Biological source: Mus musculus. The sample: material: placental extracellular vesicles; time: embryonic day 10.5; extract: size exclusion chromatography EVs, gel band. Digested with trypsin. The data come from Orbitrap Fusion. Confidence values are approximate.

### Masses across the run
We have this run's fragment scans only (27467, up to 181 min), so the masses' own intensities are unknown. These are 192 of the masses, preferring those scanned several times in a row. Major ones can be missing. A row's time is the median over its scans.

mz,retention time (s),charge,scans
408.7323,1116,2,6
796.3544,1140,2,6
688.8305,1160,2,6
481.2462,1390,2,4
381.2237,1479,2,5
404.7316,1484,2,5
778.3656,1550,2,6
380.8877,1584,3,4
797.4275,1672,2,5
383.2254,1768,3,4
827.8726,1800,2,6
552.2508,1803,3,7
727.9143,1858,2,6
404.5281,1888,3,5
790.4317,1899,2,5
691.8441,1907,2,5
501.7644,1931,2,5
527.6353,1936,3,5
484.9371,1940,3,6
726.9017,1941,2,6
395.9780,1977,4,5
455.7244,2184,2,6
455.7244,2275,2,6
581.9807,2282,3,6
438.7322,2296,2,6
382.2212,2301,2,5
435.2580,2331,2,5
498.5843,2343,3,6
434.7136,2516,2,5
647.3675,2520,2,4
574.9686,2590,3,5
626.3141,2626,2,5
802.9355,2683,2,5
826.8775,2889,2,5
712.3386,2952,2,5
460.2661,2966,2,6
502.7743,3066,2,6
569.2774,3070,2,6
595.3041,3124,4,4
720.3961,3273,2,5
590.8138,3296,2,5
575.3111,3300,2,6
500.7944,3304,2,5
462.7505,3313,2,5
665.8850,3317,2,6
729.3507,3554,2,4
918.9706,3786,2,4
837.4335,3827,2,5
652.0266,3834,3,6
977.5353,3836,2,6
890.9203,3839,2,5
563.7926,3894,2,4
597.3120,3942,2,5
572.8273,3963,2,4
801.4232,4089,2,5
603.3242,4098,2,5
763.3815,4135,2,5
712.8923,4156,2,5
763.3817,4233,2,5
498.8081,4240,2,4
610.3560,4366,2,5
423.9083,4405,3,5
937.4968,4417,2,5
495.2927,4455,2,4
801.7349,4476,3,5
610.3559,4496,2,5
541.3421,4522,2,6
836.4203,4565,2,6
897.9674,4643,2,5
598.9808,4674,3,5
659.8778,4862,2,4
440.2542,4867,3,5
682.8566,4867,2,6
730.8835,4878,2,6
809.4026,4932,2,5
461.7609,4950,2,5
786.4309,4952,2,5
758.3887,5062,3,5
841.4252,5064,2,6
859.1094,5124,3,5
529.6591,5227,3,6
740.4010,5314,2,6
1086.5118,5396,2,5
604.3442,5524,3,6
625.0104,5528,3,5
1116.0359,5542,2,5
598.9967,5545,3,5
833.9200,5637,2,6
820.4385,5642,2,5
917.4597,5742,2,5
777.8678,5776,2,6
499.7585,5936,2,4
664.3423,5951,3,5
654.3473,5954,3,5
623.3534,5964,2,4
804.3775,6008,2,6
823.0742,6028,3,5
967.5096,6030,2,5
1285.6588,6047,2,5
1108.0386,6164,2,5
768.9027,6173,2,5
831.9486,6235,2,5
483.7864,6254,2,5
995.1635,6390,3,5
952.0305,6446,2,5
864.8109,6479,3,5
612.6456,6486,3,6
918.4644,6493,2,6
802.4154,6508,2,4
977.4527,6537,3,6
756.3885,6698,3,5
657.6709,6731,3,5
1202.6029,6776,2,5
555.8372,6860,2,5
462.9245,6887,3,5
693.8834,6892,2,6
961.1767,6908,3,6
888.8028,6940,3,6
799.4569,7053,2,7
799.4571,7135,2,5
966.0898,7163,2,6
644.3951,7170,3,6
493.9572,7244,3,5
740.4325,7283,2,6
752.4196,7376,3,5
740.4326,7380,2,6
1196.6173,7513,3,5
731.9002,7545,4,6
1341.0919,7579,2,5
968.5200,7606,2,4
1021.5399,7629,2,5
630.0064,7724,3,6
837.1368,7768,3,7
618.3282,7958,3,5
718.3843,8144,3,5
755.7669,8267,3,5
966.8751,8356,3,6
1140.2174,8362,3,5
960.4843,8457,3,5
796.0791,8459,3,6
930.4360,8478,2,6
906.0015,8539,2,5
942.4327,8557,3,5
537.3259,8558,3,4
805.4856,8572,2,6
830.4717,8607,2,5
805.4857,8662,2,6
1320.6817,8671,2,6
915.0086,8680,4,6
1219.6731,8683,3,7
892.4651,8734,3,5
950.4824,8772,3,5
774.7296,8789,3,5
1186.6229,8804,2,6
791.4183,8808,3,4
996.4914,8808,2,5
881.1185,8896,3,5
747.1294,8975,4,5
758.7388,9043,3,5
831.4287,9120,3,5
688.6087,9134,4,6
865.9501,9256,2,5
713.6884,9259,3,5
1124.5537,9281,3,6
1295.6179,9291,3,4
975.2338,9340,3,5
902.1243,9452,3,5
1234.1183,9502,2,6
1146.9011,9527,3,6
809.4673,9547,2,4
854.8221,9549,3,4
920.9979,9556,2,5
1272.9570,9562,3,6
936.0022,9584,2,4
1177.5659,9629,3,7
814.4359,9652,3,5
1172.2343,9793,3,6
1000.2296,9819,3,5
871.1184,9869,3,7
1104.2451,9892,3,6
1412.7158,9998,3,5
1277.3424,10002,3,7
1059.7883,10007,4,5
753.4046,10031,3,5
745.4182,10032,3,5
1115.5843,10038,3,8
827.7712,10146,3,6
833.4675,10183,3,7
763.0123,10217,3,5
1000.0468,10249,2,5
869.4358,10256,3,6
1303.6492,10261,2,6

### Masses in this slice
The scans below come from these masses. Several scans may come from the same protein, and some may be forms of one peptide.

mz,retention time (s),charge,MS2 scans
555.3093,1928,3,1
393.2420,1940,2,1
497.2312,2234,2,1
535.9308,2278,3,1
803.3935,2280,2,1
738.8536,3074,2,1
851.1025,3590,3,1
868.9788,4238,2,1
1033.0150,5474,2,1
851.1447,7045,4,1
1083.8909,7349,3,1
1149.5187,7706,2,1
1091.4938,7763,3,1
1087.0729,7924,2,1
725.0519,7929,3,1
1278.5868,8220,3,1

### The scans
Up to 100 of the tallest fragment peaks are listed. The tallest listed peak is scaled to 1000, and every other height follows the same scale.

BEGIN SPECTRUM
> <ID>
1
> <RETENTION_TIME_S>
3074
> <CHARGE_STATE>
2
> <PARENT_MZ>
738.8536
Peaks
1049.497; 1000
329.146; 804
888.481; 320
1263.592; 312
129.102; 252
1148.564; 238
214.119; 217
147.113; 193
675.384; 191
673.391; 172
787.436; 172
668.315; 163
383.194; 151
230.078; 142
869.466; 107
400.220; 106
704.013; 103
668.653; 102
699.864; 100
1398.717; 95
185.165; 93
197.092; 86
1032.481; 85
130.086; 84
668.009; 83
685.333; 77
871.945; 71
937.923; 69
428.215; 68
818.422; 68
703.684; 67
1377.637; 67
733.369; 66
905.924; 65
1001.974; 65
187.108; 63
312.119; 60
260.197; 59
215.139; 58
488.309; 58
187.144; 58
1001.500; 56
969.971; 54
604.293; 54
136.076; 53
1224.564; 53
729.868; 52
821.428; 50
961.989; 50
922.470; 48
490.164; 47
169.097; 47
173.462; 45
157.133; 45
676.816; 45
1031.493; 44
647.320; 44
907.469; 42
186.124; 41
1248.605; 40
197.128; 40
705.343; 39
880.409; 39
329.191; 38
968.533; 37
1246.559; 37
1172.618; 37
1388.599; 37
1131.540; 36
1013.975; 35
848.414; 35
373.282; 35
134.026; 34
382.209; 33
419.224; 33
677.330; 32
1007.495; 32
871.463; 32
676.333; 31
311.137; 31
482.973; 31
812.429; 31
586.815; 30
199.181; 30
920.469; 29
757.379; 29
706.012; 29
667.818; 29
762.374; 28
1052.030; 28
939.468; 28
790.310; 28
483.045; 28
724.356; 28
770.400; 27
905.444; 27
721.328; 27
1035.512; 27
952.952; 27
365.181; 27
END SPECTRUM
Assigned peaks: 129.10: y1-H2O | 130.09: y1-NH3 | 147.11: y1 | 186.12: a2 | 197.09: b2-NH3 | 214.12: b2 | 230.08: ND internal | 260.20: y2 | 311.14: b3-H2O | 312.12: b3-NH3 | 329.15: b3 | 373.28: y3 | 400.22: a4 | 428.22: b4 | 488.31: y4 | 490.16: NDVC[+58.0055] internal | 673.39: y6 | 770.40: y7-NH3 | 787.44: y7 | 888.48: y8 | 1031.49: y9-H2O | 1049.50: y9 | 1131.54: y10-NH3 | 1148.56: y10 | 1246.56: y11-NH3 | 1263.59: y11 | 1377.64: y12
Suggested sequence: VNDVC[+58.0055]TNGQDLIK
Chance of being right: 90%
Source protein: Spectrin alpha chain, non-erythrocytic 1 (Sptan1, P16546)

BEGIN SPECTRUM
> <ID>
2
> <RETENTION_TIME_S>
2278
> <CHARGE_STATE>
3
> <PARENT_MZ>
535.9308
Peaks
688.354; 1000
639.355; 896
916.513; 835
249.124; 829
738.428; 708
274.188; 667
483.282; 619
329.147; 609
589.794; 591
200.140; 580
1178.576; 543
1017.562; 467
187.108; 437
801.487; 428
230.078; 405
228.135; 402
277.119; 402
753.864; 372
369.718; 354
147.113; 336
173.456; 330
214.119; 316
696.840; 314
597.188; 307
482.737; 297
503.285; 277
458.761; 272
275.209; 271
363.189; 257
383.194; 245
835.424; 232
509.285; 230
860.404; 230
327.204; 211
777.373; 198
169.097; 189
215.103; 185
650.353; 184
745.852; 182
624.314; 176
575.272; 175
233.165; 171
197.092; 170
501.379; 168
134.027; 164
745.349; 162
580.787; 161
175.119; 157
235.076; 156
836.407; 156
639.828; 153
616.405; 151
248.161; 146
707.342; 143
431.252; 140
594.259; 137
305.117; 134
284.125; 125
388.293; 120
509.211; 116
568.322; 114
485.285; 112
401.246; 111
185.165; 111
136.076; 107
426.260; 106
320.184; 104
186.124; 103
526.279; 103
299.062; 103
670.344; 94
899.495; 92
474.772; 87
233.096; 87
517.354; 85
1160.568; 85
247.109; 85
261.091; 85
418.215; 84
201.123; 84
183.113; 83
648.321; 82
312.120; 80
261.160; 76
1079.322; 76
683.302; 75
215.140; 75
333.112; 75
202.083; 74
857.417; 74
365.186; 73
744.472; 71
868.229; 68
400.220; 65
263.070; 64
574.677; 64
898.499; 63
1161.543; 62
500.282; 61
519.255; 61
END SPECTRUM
Compared with scan 1, the neutral mass is about 129.08 Da heavier. The peaks in common include that scan's b2, b3 and y1. Shifted by that mass: scan 1's y7 to 916.51 (y8 here), y8 to 1017.56 (y9 here), y9 to 1178.58 (y10 here).
Assigned peaks: 147.11: y1 | 186.12: a2 | 197.09: b2-NH3 | 214.12: b2 | 275.21: y2 | 312.12: b3-NH3 | 329.15: b3 | 388.29: y3 | 401.25: y7 2+ | 458.76: y8 2+ | 500.28: y9-H2O 2+ | 501.38: y4 | 509.29: y9 2+ | 580.79: y10-H2O 2+ | 589.79: y10 2+ | 616.41: y5 | 696.84: y12 2+ | 745.35: y13-NH3 2+ | 745.85: y13-NH3 2+ isotope | 753.86: y13 2+ | 801.49: y7 | 898.50: y8-H2O | 899.50: y8-NH3 | 916.51: y8 | 1017.56: y9 | 1160.57: y10-H2O | 1161.54: y10-NH3 | 1178.58: y10
Suggested sequence: VNDVC[+58.0055]TN[+0.9840]GQDLIKK
Chance of being right: 90%
Source protein: Spectrin alpha chain, non-erythrocytic 1 (Sptan1, P16546)

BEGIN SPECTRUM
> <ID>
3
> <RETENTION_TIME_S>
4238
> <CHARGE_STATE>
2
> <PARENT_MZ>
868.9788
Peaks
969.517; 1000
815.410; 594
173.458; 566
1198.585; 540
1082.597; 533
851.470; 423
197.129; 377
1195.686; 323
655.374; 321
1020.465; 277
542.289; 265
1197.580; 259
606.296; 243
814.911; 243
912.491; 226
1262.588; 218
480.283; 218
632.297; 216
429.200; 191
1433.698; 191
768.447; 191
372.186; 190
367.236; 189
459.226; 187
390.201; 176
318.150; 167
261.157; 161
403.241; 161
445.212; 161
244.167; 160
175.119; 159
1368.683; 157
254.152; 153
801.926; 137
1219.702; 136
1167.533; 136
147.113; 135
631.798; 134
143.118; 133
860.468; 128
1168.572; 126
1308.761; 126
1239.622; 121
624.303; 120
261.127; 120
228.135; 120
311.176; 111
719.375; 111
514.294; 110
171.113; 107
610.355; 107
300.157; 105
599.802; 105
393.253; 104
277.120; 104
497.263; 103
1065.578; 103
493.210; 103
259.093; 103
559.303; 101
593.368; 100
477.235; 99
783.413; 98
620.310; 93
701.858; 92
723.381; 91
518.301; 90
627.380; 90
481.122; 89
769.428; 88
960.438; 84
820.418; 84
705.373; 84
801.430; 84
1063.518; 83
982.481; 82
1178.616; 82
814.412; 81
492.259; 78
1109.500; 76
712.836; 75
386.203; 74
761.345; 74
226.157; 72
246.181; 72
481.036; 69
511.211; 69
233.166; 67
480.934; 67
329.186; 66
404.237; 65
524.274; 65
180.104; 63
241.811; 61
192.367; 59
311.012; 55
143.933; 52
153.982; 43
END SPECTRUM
Assigned peaks: 143.12: a2 | 147.11: y1 | 171.11: b2 | 228.14: IGG internal | 261.16: y2 | 300.16: b3 | 372.19: y3-H2O | 390.20: y3 | 429.20: b4 | 514.29: a5 | 518.30: y4 | 524.27: b5-H2O | 542.29: b5 | 610.36: b12 2+ | 627.38: a6 | 655.37: b6 | 768.45: b7 | 860.47: precursor-NH3 2+ | 912.49: y8 | 969.52: b10 | 1065.58: y10-NH3 | 1082.60: y10 | 1195.69: y11 | 1219.70: b12 | 1308.76: y12
Suggested sequence: GLEELLIGGSHLKENK
Chance of being right: 99%
Source protein: Collagen alpha-1(VI) chain (Col6a1, Q04857)

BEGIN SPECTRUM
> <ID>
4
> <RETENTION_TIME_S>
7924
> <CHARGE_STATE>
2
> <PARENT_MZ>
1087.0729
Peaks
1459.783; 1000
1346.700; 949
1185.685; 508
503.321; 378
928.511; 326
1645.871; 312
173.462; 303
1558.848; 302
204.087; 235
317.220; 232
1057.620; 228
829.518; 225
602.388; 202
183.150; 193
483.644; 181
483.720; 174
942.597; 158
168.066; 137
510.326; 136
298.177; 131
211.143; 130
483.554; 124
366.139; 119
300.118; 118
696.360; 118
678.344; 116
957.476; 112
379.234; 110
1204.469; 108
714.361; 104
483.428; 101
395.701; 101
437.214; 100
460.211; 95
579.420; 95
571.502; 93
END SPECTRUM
Assigned peaks: 183.15: PL-CO internal | 211.14: PL internal | 298.18: PLS internal | 300.12: b3-H2O | 317.22: y3 | 503.32: y5 | 510.33: PLSVL internal | 602.39: y6 | 696.36: b7-H2O | 714.36: b7 | 829.52: y8 | 928.51: y18 2+ | 942.60: y9 | 1057.62: y10 | 1185.69: y12 | 1346.70: y13 | 1459.78: y14 | 1558.85: y15 | 1645.87: y16
Suggested sequence: DTTPLSVLC[+58.0055]GADIQVVSVGIK
Chance of being right: 90%
Source protein: Collagen alpha-1(VI) chain (Col6a1, Q04857)

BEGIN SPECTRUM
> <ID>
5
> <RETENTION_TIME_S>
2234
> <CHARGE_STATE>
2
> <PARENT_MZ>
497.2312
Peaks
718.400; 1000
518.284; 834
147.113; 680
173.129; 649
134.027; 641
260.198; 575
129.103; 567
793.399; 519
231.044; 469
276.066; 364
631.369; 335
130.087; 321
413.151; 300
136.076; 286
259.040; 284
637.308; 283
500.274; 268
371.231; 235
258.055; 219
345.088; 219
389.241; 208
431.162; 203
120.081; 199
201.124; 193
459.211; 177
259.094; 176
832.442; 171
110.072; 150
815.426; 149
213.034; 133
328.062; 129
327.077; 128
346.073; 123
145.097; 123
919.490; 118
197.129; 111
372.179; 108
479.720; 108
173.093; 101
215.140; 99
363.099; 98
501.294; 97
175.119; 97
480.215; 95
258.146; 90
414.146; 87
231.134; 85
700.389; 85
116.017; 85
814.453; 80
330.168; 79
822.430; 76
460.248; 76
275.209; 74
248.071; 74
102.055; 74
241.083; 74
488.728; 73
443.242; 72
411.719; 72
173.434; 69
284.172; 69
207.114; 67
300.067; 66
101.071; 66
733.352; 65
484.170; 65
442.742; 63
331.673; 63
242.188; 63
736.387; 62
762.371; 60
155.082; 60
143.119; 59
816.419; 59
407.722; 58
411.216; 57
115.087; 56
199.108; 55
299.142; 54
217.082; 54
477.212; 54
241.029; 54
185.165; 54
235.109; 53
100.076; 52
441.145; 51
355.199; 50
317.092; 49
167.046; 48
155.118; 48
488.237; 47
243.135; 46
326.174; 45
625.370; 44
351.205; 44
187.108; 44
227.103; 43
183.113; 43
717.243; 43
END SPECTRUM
Assigned peaks: 102.06: imm. E | 129.10: y1-H2O | 130.09: y1-NH3 | 134.03: a1 | 147.11: y1 | 173.13: SL-CO internal | 183.11: SL-H2O internal | 201.12: SL internal | 215.14: LE-CO internal | 241.08: EE-H2O internal | 242.19: y2-H2O | 243.14: LE internal | 248.07: a2 | 258.06: b2-H2O | 259.04: b2-NH3 | 259.09: EE internal | 260.20: y2 | 276.07: b2 | 330.17: SLE internal | 345.09: b3-H2O | 346.07: b3-NH3 | 363.10: b3 | 371.23: y3-H2O | 372.18: LEE internal | 389.24: y3 | 407.72: y7-H2O 2+ | 459.21: SLEE internal | 500.27: y4-H2O | 518.28: y4 | 631.37: y5 | 700.39: y6-H2O | 717.24: b6-NH3 | 718.40: y6 | 832.44: y7
Suggested sequence: C[+58.0055]NSLEEIK
Chance of being right: 90%
Source protein: Spectrin alpha chain, non-erythrocytic 1 (Sptan1, P16546)

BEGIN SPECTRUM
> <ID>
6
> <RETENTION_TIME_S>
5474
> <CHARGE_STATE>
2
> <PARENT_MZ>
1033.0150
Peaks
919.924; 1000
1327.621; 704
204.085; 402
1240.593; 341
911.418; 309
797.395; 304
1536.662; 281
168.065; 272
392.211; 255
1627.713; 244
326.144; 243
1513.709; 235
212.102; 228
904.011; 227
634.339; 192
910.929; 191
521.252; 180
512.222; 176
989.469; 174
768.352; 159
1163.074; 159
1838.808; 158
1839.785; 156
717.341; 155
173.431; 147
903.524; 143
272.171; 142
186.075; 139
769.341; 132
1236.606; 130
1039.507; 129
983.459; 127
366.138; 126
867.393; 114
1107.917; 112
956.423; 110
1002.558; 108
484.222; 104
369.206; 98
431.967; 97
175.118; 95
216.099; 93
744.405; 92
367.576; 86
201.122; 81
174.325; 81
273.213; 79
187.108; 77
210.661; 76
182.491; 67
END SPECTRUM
Assigned peaks: 187.11: y2-NH3 | 212.10: PN internal | 326.14: PNN internal | 392.21: y4 | 512.22: PNNW internal | 521.25: y5 | 634.34: y6 | 797.40: y7 | 910.93: y16-H2O 2+ | 911.42: y16-NH3 2+ | 919.92: y16 2+ | 1240.59: y11 | 1327.62: y12 | 1513.71: y13 | 1838.81: y16 | 1839.79: y16 isotope
Suggested sequence: LLPNNWSSDQLYLESTGK
Chance of being right: 99%
Source protein: 2-phosphoxylose phosphatase 1 (Pxylp1, Q8BHA9)

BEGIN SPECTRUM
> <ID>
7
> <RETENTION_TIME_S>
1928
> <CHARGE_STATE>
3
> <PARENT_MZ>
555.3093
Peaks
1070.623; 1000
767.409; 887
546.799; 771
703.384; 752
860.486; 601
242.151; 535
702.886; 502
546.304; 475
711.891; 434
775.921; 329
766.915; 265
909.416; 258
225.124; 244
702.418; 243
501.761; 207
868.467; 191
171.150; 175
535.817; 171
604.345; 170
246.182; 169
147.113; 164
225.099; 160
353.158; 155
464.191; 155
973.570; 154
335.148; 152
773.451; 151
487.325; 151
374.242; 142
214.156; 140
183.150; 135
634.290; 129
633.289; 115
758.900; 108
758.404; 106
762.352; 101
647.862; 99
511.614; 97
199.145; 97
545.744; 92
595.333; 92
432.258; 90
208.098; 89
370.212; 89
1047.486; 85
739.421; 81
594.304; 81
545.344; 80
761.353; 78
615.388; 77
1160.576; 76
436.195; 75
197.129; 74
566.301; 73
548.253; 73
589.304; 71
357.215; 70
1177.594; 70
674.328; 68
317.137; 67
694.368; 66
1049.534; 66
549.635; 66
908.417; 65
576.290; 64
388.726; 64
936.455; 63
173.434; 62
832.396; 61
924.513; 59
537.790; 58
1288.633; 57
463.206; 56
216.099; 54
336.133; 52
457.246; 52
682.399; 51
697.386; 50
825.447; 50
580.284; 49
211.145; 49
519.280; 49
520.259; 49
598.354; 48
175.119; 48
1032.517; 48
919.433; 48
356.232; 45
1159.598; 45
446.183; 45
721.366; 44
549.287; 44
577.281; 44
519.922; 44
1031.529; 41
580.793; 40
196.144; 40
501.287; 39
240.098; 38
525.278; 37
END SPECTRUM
Assigned peaks: 147.11: y1 | 183.15: PL-CO internal | 211.15: PL internal | 214.16: a2 | 216.10: QS internal | 225.10: SH internal | 225.12: b2-NH3 | 242.15: b2 | 246.18: y2 | 335.15: QSH-H2O internal | 353.16: QSH internal | 356.23: y3-H2O | 357.22: y3-NH3 | 370.21: b3 | 374.24: y3 | 457.25: b4 | 487.33: y4 | 525.28: b10 2+ | 535.82: y10 2+ | 549.64: precursor-NH3 3+ | 566.30: a5 | 576.29: b5-H2O | 577.28: b5-NH3 | 580.79: b11-NH3 2+ | 589.30: b11 2+ | 594.30: b5 | 598.35: y5-NH3 | 604.35: y11 2+ | 615.39: y5 | 647.86: y12 2+ | 674.33: b6-NH3 | 702.42: y6 | 702.89: y13-H2O 2+ | 703.38: y13-NH3 2+ | 711.89: y13 2+ | 766.92: y14-H2O 2+ | 767.41: y14-NH3 2+ | 773.45: y7 | 775.92: y14 2+ | 860.49: y8 | 973.57: y9 | 1031.53: b10-H2O | 1032.52: b10-NH3 | 1049.53: b10 | 1070.62: y10 | 1159.60: b11-H2O | 1160.58: b11-NH3 | 1177.59: b11
Suggested sequence: LQQSHPLSASQIQVK
Chance of being right: 99%
Source protein: Spectrin alpha chain, non-erythrocytic 1 (Sptan1, P16546)

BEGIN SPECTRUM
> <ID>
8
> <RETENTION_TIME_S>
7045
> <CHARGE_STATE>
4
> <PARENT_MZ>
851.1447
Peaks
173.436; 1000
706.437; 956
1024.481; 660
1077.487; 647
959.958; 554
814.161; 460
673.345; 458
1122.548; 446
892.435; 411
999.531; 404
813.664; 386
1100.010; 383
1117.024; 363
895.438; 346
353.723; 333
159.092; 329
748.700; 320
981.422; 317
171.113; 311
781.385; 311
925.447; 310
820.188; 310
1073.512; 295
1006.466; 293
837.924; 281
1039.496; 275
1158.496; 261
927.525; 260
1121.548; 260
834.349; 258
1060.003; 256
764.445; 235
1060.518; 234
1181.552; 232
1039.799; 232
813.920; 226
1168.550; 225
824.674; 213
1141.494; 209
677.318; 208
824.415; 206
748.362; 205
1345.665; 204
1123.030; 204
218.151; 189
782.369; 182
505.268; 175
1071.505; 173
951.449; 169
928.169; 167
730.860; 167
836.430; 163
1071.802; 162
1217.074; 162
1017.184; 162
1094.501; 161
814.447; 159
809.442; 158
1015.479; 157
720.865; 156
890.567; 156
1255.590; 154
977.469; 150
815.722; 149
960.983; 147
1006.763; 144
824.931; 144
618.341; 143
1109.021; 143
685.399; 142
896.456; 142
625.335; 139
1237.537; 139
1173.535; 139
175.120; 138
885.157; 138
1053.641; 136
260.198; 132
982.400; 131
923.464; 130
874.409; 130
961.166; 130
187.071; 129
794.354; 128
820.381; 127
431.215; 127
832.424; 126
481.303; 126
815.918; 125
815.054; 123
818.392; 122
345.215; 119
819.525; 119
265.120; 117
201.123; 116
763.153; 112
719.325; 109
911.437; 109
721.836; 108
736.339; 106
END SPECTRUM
Assigned peaks: no ion series assigned
Suggested sequence: unidentified

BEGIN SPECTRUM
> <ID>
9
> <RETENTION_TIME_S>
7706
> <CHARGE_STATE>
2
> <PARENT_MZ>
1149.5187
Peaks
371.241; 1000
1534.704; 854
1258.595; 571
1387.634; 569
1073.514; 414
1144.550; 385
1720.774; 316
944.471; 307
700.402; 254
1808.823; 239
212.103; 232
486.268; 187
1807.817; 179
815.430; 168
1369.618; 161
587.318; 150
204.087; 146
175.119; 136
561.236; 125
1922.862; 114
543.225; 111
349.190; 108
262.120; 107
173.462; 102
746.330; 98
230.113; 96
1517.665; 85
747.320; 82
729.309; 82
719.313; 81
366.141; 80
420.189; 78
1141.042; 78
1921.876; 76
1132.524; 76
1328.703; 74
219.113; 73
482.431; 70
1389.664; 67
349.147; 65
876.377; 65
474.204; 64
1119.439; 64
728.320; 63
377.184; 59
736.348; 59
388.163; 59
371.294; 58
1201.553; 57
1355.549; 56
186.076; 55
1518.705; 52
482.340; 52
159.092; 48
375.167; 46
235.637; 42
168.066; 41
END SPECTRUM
Assigned peaks: 159.09: imm. W | 175.12: y1 | 212.10: b3-H2O | 219.11: AF internal | 230.11: b3 | 262.12: FN internal | 349.15: FNS internal | 349.19: a4 | 371.24: y3 | 377.18: b4 | 388.16: NSW internal | 420.19: SAFN internal | 474.20: b5-NH3 | 486.27: y4 | 561.24: b6-NH3 | 587.32: y5 | 700.40: y6 | 746.33: b7-H2O | 747.32: b7-NH3 | 815.43: y7 | 944.47: y8 | 1073.51: y9 | 1144.55: y10 | 1258.60: y11 | 1369.62: y12-H2O | 1387.63: y12 | 1517.67: y13-NH3 | 1534.70: y13 | 1720.77: y14 | 1807.82: y15 | 1808.82: y15 isotope | 1921.88: y16 | 1922.86: y16 isotope
Suggested sequence: ASAFNSWFENAEEDLTDPVR
Chance of being right: 99%
Source protein: Spectrin alpha chain, non-erythrocytic 1 (Sptan1, P16546)

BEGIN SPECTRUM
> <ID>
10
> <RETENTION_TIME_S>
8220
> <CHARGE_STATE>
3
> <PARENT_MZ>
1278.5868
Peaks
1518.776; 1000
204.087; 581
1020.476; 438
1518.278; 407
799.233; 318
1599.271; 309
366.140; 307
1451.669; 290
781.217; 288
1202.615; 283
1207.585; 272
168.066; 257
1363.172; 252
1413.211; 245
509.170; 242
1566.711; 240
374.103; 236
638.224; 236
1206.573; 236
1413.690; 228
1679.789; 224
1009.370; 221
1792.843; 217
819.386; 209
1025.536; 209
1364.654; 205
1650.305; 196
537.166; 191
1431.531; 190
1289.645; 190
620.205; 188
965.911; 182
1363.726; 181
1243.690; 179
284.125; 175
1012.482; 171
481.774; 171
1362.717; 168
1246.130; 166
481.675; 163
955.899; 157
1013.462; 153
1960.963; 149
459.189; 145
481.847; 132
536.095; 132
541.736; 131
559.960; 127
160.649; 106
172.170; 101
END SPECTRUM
Assigned peaks: 284.13: PAD internal | 374.10: b3 | 509.17: a4 | 537.17: b4 | 620.21: b5-H2O | 638.22: b5 | 781.22: b6-H2O | 799.23: b6 | 1009.37: b8 | 1020.48: y9 | 1206.57: y11 | 1207.59: y11 isotope | 1364.65: y13 | 1413.21: y27 2+ | 1413.69: y27 2+ isotope | 1431.53: b12 | 1451.67: y14 | 1518.28: y29 2+ | 1518.78: y29 2+ isotope | 1566.71: y15 | 1679.79: y16 | 1792.84: y17
Suggested sequence: C[+58.0055]PDYTC[+58.0055]PITFSSPADITILLDSSASVGSHNFETTK
Chance of being right: 90%
Source protein: Collagen alpha-1(VI) chain (Col6a1, Q04857)

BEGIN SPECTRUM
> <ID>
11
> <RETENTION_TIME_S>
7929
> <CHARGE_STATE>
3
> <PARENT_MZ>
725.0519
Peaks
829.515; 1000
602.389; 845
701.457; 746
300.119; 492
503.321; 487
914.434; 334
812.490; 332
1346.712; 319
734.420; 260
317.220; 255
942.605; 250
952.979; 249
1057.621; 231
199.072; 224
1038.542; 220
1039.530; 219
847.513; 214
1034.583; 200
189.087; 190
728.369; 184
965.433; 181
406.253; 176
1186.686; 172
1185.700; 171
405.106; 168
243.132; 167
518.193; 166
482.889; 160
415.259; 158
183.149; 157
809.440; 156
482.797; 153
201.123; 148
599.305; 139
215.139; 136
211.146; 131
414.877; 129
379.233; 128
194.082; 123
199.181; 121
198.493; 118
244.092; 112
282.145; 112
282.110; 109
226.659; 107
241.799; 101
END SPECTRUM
Same neutral mass as scan 4, in a different charge state and at about the same time. The peaks in common include scan 4's y3, y5, y6, y8, y9, y10, y12 and y13.
Assigned peaks: 183.15: PL-CO internal | 189.09: a2 | 199.07: b2-H2O | 201.12: LS internal | 211.15: PL internal | 244.09: GAD internal | 300.12: b3-H2O | 317.22: y3 | 405.11: C[+58.0055]GAD internal | 406.25: y8-H2O 2+ | 415.26: y8 2+ | 503.32: y5 | 602.39: y6 | 701.46: y7 | 809.44: b8-H2O | 812.49: y8-NH3 | 829.52: y8 | 942.61: y9 | 1057.62: y10 | 1185.70: y12 | 1186.69: y12 isotope | 1346.71: y13
Suggested sequence: DTTPLSVLC[+58.0055]GADIQVVSVGIK
Chance of being right: 90%
Source protein: Collagen alpha-1(VI) chain (Col6a1, Q04857)

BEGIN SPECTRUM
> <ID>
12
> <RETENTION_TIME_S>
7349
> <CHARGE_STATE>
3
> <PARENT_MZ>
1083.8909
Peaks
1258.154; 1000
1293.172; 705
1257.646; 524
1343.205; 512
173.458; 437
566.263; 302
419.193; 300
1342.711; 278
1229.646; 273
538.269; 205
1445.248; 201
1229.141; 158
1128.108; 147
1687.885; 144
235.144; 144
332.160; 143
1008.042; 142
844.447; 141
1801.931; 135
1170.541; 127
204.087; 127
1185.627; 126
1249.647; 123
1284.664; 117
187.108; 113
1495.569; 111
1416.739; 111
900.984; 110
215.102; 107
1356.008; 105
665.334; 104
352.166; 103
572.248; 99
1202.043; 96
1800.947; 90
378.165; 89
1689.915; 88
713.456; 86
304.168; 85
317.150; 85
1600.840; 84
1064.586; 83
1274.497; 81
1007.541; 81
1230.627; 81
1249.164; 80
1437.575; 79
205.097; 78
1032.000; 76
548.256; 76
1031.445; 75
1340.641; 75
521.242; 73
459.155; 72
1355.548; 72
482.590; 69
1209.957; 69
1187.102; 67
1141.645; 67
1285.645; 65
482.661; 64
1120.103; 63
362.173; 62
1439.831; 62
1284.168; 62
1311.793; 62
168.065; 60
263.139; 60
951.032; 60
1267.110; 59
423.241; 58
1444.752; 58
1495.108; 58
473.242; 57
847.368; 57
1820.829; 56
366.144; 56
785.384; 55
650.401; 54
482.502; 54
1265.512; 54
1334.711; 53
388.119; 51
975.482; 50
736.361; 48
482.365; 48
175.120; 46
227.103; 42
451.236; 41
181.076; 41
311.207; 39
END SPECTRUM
Assigned peaks: 187.11: a2 | 215.10: b2 | 304.17: VFG internal | 352.17: FGF internal | 362.17: b3 | 419.19: b4 | 451.24: VFGF internal | 538.27: a5 | 548.26: b5-H2O | 566.26: b5 | 665.33: b6 | 713.46: y7 | 736.36: b7 | 844.45: y16 2+ | 900.98: y17 2+ | 1007.54: y19 2+ | 1008.04: y19 2+ isotope | 1128.11: y21 2+ | 1185.63: y22 2+ | 1229.14: y23 2+ | 1229.65: y23 2+ isotope | 1249.16: y24-NH3 2+ | 1249.65: y24-NH3 2+ isotope | 1257.65: y24 2+ | 1258.15: y24 2+ isotope | 1284.17: y25-H2O 2+ | 1284.66: y25-NH3 2+ | 1293.17: y25 2+ | 1311.79: y13 | 1342.71: y26 2+ | 1343.21: y26 2+ isotope | 1439.83: y14 | 1444.75: y28 2+ | 1600.84: y15 | 1687.89: y16 | 1800.95: y17 | 1801.93: y17 isotope
Suggested sequence: DVFGFVAGSDQLNVISC[+58.0055]QGLSQGRPGISLVK
Chance of being right: 90%
Source protein: Collagen alpha-1(VI) chain (Col6a1, Q04857)

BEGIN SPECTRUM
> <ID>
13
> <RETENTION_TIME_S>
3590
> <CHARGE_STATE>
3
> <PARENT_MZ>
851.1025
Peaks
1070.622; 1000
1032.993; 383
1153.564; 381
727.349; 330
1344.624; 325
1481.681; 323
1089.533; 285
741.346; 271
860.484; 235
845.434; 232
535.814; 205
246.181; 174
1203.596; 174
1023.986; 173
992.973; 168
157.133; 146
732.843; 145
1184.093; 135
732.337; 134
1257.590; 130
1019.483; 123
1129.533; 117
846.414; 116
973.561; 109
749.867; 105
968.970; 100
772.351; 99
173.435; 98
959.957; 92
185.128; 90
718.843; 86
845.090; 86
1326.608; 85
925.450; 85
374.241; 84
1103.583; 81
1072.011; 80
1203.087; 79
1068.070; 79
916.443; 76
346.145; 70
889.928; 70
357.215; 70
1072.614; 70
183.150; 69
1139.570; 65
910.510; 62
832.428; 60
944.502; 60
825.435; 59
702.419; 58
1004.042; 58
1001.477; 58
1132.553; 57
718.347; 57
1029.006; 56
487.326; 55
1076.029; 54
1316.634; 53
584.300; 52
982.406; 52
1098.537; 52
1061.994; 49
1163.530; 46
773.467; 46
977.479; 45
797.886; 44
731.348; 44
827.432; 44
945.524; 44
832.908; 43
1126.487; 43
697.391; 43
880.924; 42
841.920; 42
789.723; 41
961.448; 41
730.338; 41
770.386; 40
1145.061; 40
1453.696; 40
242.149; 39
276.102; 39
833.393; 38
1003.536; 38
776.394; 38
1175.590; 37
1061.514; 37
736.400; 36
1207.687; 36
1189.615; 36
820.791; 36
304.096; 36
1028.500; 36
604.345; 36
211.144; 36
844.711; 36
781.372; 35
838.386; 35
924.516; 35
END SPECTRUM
Relative to scan 7, this peptide measures about 887.38 Da heavier. Recurring here: scan 7's y3, y4, y6, y8, y9, y10, y10 2+ and y11 2+. Moved by the same mass, divided by the ion's charge: scan 7's b2 to 1129.53 (b10 here), b3 to 1257.59 (b11 here), b4 to 1344.62 (b12 here), b5 to 1481.68 (b13 here), b10 2+ to 968.97 (b18 2+ here).
Assigned peaks: 157.13: a2 | 183.15: PL-CO internal | 185.13: b2 | 211.14: PL internal | 242.15: LQ internal | 246.18: y2 | 346.15: b3 | 357.22: y3-NH3 | 374.24: y3 | 487.33: y4 | 535.81: y10 2+ | 584.30: PLSASQ internal | 604.35: y11 2+ | 702.42: y6 | 732.34: b13-H2O 2+ | 732.84: b13-H2O 2+ isotope | 741.35: b13 2+ | 789.72: y21 3+ | 827.43: y22 3+ | 845.09: precursor-H2O 3+ | 845.43: precursor-NH3 3+ | 846.41: b15 2+ | 860.48: y8 | 880.92: b16-H2O 2+ | 889.93: b16 2+ | 910.51: y16 2+ | 916.44: b17-H2O 2+ | 925.45: b17 2+ | 959.96: b18-H2O 2+ | 968.97: b18 2+ | 973.56: y9 | 1001.48: b9 | 1003.54: y18 2+ | 1004.04: y18 2+ isotope | 1023.99: b19-H2O 2+ | 1032.99: b19 2+ | 1068.07: y19 2+ | 1070.62: y10 | 1089.53: b20 2+ | 1103.58: y20 2+ | 1129.53: b10 | 1145.06: b21-NH3 2+ | 1153.56: b21 2+ | 1175.59: y21-NH3 2+ | 1184.09: y21 2+ | 1203.09: b22 2+ | 1203.60: b22 2+ isotope | 1207.69: y11 | 1257.59: b11 | 1316.63: a12 | 1326.61: b12-H2O | 1344.62: b12 | 1453.70: a13 | 1481.68: b13
Suggested sequence: ALC[+58.0055]AEADRLQQSHPLSASQIQVK
Chance of being right: 90%
Source protein: Spectrin alpha chain, non-erythrocytic 1 (Sptan1, P16546)

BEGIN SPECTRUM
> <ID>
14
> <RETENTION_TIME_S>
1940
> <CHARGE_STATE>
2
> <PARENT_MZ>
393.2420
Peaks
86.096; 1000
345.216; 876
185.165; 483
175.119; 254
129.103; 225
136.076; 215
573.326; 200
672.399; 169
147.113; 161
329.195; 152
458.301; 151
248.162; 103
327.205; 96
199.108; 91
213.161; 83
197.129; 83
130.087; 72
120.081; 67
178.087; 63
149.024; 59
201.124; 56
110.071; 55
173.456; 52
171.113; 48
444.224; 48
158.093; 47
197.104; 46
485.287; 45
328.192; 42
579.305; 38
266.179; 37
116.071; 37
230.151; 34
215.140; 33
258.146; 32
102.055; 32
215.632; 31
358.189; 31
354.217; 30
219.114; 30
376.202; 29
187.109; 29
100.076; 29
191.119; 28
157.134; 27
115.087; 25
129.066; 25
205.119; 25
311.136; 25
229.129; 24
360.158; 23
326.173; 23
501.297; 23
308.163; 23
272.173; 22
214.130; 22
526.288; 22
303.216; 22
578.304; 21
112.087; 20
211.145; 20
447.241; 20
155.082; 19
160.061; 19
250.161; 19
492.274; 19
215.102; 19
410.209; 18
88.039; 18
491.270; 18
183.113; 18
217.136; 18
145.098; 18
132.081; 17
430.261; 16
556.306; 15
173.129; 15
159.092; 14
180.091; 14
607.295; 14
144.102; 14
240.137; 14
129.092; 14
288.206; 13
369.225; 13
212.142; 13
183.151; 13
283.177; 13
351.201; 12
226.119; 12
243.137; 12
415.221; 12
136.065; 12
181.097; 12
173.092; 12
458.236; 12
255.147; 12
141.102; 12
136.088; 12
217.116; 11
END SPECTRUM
Assigned peaks: 86.10: imm. L/I | 88.04: imm. D | 129.10: y1-H2O | 130.09: y1-NH3 | 147.11: y1 | 171.11: PT-CO internal | 181.10: PT-H2O internal | 183.15: IP-CO internal | 185.17: a2 | 187.11: VD-CO internal | 199.11: PT internal | 211.15: IP internal | 213.16: b2 | 215.10: VD internal | 230.15: y2-H2O | 248.16: y2 | 326.17: DIP internal | 327.21: y3-H2O | 328.19: b3 | 345.22: y3 | 458.30: y4 | 556.31: y5-NH3 | 573.33: y5 | 672.40: y6
Suggested sequence: IVDIPTK
Chance of being right: 99%
Source protein: 2-phosphoxylose phosphatase 1 (Pxylp1, Q8BHA9)

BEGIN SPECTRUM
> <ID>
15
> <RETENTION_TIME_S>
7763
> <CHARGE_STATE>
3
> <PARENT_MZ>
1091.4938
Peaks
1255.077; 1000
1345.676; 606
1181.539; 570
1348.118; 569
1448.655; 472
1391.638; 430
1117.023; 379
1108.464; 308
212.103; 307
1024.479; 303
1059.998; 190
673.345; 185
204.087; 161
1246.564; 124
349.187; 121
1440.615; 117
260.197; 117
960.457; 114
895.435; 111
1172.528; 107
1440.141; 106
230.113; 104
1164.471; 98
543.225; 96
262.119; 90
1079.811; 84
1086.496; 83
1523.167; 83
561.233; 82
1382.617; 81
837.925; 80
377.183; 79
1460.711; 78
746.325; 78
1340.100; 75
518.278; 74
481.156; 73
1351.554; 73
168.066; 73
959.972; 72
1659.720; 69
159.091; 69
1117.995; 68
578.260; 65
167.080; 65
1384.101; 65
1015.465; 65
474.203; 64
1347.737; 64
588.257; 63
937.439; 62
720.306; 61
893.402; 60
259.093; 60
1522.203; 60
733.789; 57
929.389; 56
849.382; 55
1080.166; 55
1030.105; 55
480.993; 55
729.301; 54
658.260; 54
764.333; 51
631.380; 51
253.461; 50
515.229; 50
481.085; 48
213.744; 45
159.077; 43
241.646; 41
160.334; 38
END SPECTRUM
Compared with scan 9, the neutral mass is about 974.44 Da heavier. Recurring here: scan 9's b3 and b4. Moved by the same mass: scan 9's y3 to 1345.68 (y11 here), y4 to 1460.71 (y12 here).
Assigned peaks: 159.08: b2 | 159.09: imm. W | 212.10: b3-H2O | 230.11: b3 | 259.09: EE internal | 260.20: y2 | 262.12: FN internal | 349.19: a4 | 377.18: b4 | 474.20: b5-NH3 | 518.28: y4 | 561.23: b6-NH3 | 578.26: b6 | 673.35: y11 2+ | 746.33: b7-H2O | 764.33: b7 | 837.93: y14 2+ | 893.40: b8-H2O | 895.44: y15 2+ | 959.97: y16 2+ | 1015.47: y17-H2O 2+ | 1024.48: y17 2+ | 1060.00: y18 2+ | 1117.02: y19 2+ | 1172.53: y20-H2O 2+ | 1181.54: y20 2+ | 1246.56: y21-NH3 2+ | 1255.08: y21 2+ | 1345.68: y11 | 1348.12: y22 2+ | 1382.62: y23-H2O 2+ | 1391.64: y23 2+ | 1440.14: y24-NH3 2+ | 1448.66: y24 2+ | 1460.71: y12 | 1522.20: y25 2+
Suggested sequence: ASAFNSWFENAEEDLTDPVRC[+58.0055]NSLEEIK
Chance of being right: 90%
Source protein: Spectrin alpha chain, non-erythrocytic 1 (Sptan1, P16546)

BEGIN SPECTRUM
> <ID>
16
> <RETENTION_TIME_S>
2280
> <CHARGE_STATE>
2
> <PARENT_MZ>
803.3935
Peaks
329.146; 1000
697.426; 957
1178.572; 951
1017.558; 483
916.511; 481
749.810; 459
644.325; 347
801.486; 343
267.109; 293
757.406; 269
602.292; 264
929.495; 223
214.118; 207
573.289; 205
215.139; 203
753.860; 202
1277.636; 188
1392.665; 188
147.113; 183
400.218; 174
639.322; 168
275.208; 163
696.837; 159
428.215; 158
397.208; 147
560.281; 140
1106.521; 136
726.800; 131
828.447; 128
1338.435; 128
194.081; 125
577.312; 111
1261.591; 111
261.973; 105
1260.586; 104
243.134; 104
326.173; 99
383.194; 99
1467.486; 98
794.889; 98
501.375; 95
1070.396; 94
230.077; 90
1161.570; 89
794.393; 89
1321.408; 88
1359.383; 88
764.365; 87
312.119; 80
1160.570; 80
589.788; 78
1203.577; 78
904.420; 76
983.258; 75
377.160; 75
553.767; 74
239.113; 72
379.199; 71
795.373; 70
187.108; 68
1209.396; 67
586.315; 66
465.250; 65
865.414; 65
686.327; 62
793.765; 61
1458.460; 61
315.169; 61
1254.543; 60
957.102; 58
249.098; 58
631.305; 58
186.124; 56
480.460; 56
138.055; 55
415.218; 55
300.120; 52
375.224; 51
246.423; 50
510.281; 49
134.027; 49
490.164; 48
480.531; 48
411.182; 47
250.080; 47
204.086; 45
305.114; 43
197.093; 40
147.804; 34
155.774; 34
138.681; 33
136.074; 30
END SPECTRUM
Same neutral mass as scan 2, in a different charge state and at about the same time. Shared peaks include scan 2's y4, y7, y8, y9, y10, y10 2+, y12 2+ and y13 2+.
Assigned peaks: 147.11: y1 | 186.12: a2 | 197.09: b2-NH3 | 214.12: b2 | 230.08: ND internal | 275.21: y2 | 312.12: b3-NH3 | 329.15: b3 | 400.22: a4 | 411.18: b4-NH3 | 428.22: b4 | 490.16: NDVC[+58.0055] internal | 501.38: y4 | 589.79: y10 2+ | 639.32: y11 2+ | 696.84: y12 2+ | 753.86: y13 2+ | 794.39: precursor-H2O 2+ | 794.89: precursor-NH3 2+ | 801.49: y7 | 916.51: y8 | 1017.56: y9 | 1160.57: y10-H2O | 1161.57: y10-H2O isotope | 1178.57: y10 | 1277.64: y11 | 1392.67: y12
Suggested sequence: VNDVC[+58.0055]TN[+0.9840]GQDLIKK
Chance of being right: 90%
Source protein: Spectrin alpha chain, non-erythrocytic 1 (Sptan1, P16546)

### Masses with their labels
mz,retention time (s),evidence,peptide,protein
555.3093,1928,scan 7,LQQSHPLSASQIQVK,Sptan1
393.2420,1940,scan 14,IVDIPTK,Pxylp1
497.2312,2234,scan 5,C[+58.0055]NSLEEIK,Sptan1
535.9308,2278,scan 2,VNDVC[+58.0055]TN[+0.9840]GQDLIKK,Sptan1
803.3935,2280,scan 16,VNDVC[+58.0055]TN[+0.9840]GQDLIKK,Sptan1
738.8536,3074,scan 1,VNDVC[+58.0055]TNGQDLIK,Sptan1
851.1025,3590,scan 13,ALC[+58.0055]AEADRLQQSHPLSASQIQVK,Sptan1
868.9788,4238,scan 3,GLEELLIGGSHLKENK,Col6a1
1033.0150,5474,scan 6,LLPNNWSSDQLYLESTGK,Pxylp1
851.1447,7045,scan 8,not assigned,-
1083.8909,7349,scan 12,DVFGFVAGSDQLNVISC[+58.0055]QGLSQGRPGISLVK,Col6a1
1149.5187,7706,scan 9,ASAFNSWFENAEEDLTDPVR,Sptan1
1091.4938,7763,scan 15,ASAFNSWFENAEEDLTDPVRC[+58.0055]NSLEEIK,Sptan1
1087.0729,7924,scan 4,DTTPLSVLC[+58.0055]GADIQVVSVGIK,Col6a1
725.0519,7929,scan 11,DTTPLSVLC[+58.0055]GADIQVVSVGIK,Col6a1
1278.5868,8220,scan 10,C[+58.0055]PDYTC[+58.0055]PITFSSPADITILLDSSASVGSHNFETTK,Col6a1

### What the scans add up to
- Scans 1, 2, 5, 7, 9, 13, 15 and 16: 7 peptides of Spectrin alpha chain, non-erythrocytic 1 (Sptan1, P16546). These scans cover residues 313-335, 1926-1939 and 2100-2127 of its 2472 residues.
- Scans 3, 4, 10, 11 and 12: 4 peptides of Collagen alpha-1(VI) chain (Col6a1, Q04857). These scans cover residues 135-150, 736-787 and 812-846 of its 1025 residues.
- Scans 6 and 14: 2 peptides of 2-phosphoxylose phosphatase 1 (Pxylp1, Q8BHA9). These scans cover residues 190-207 and 281-287 of its 480 residues.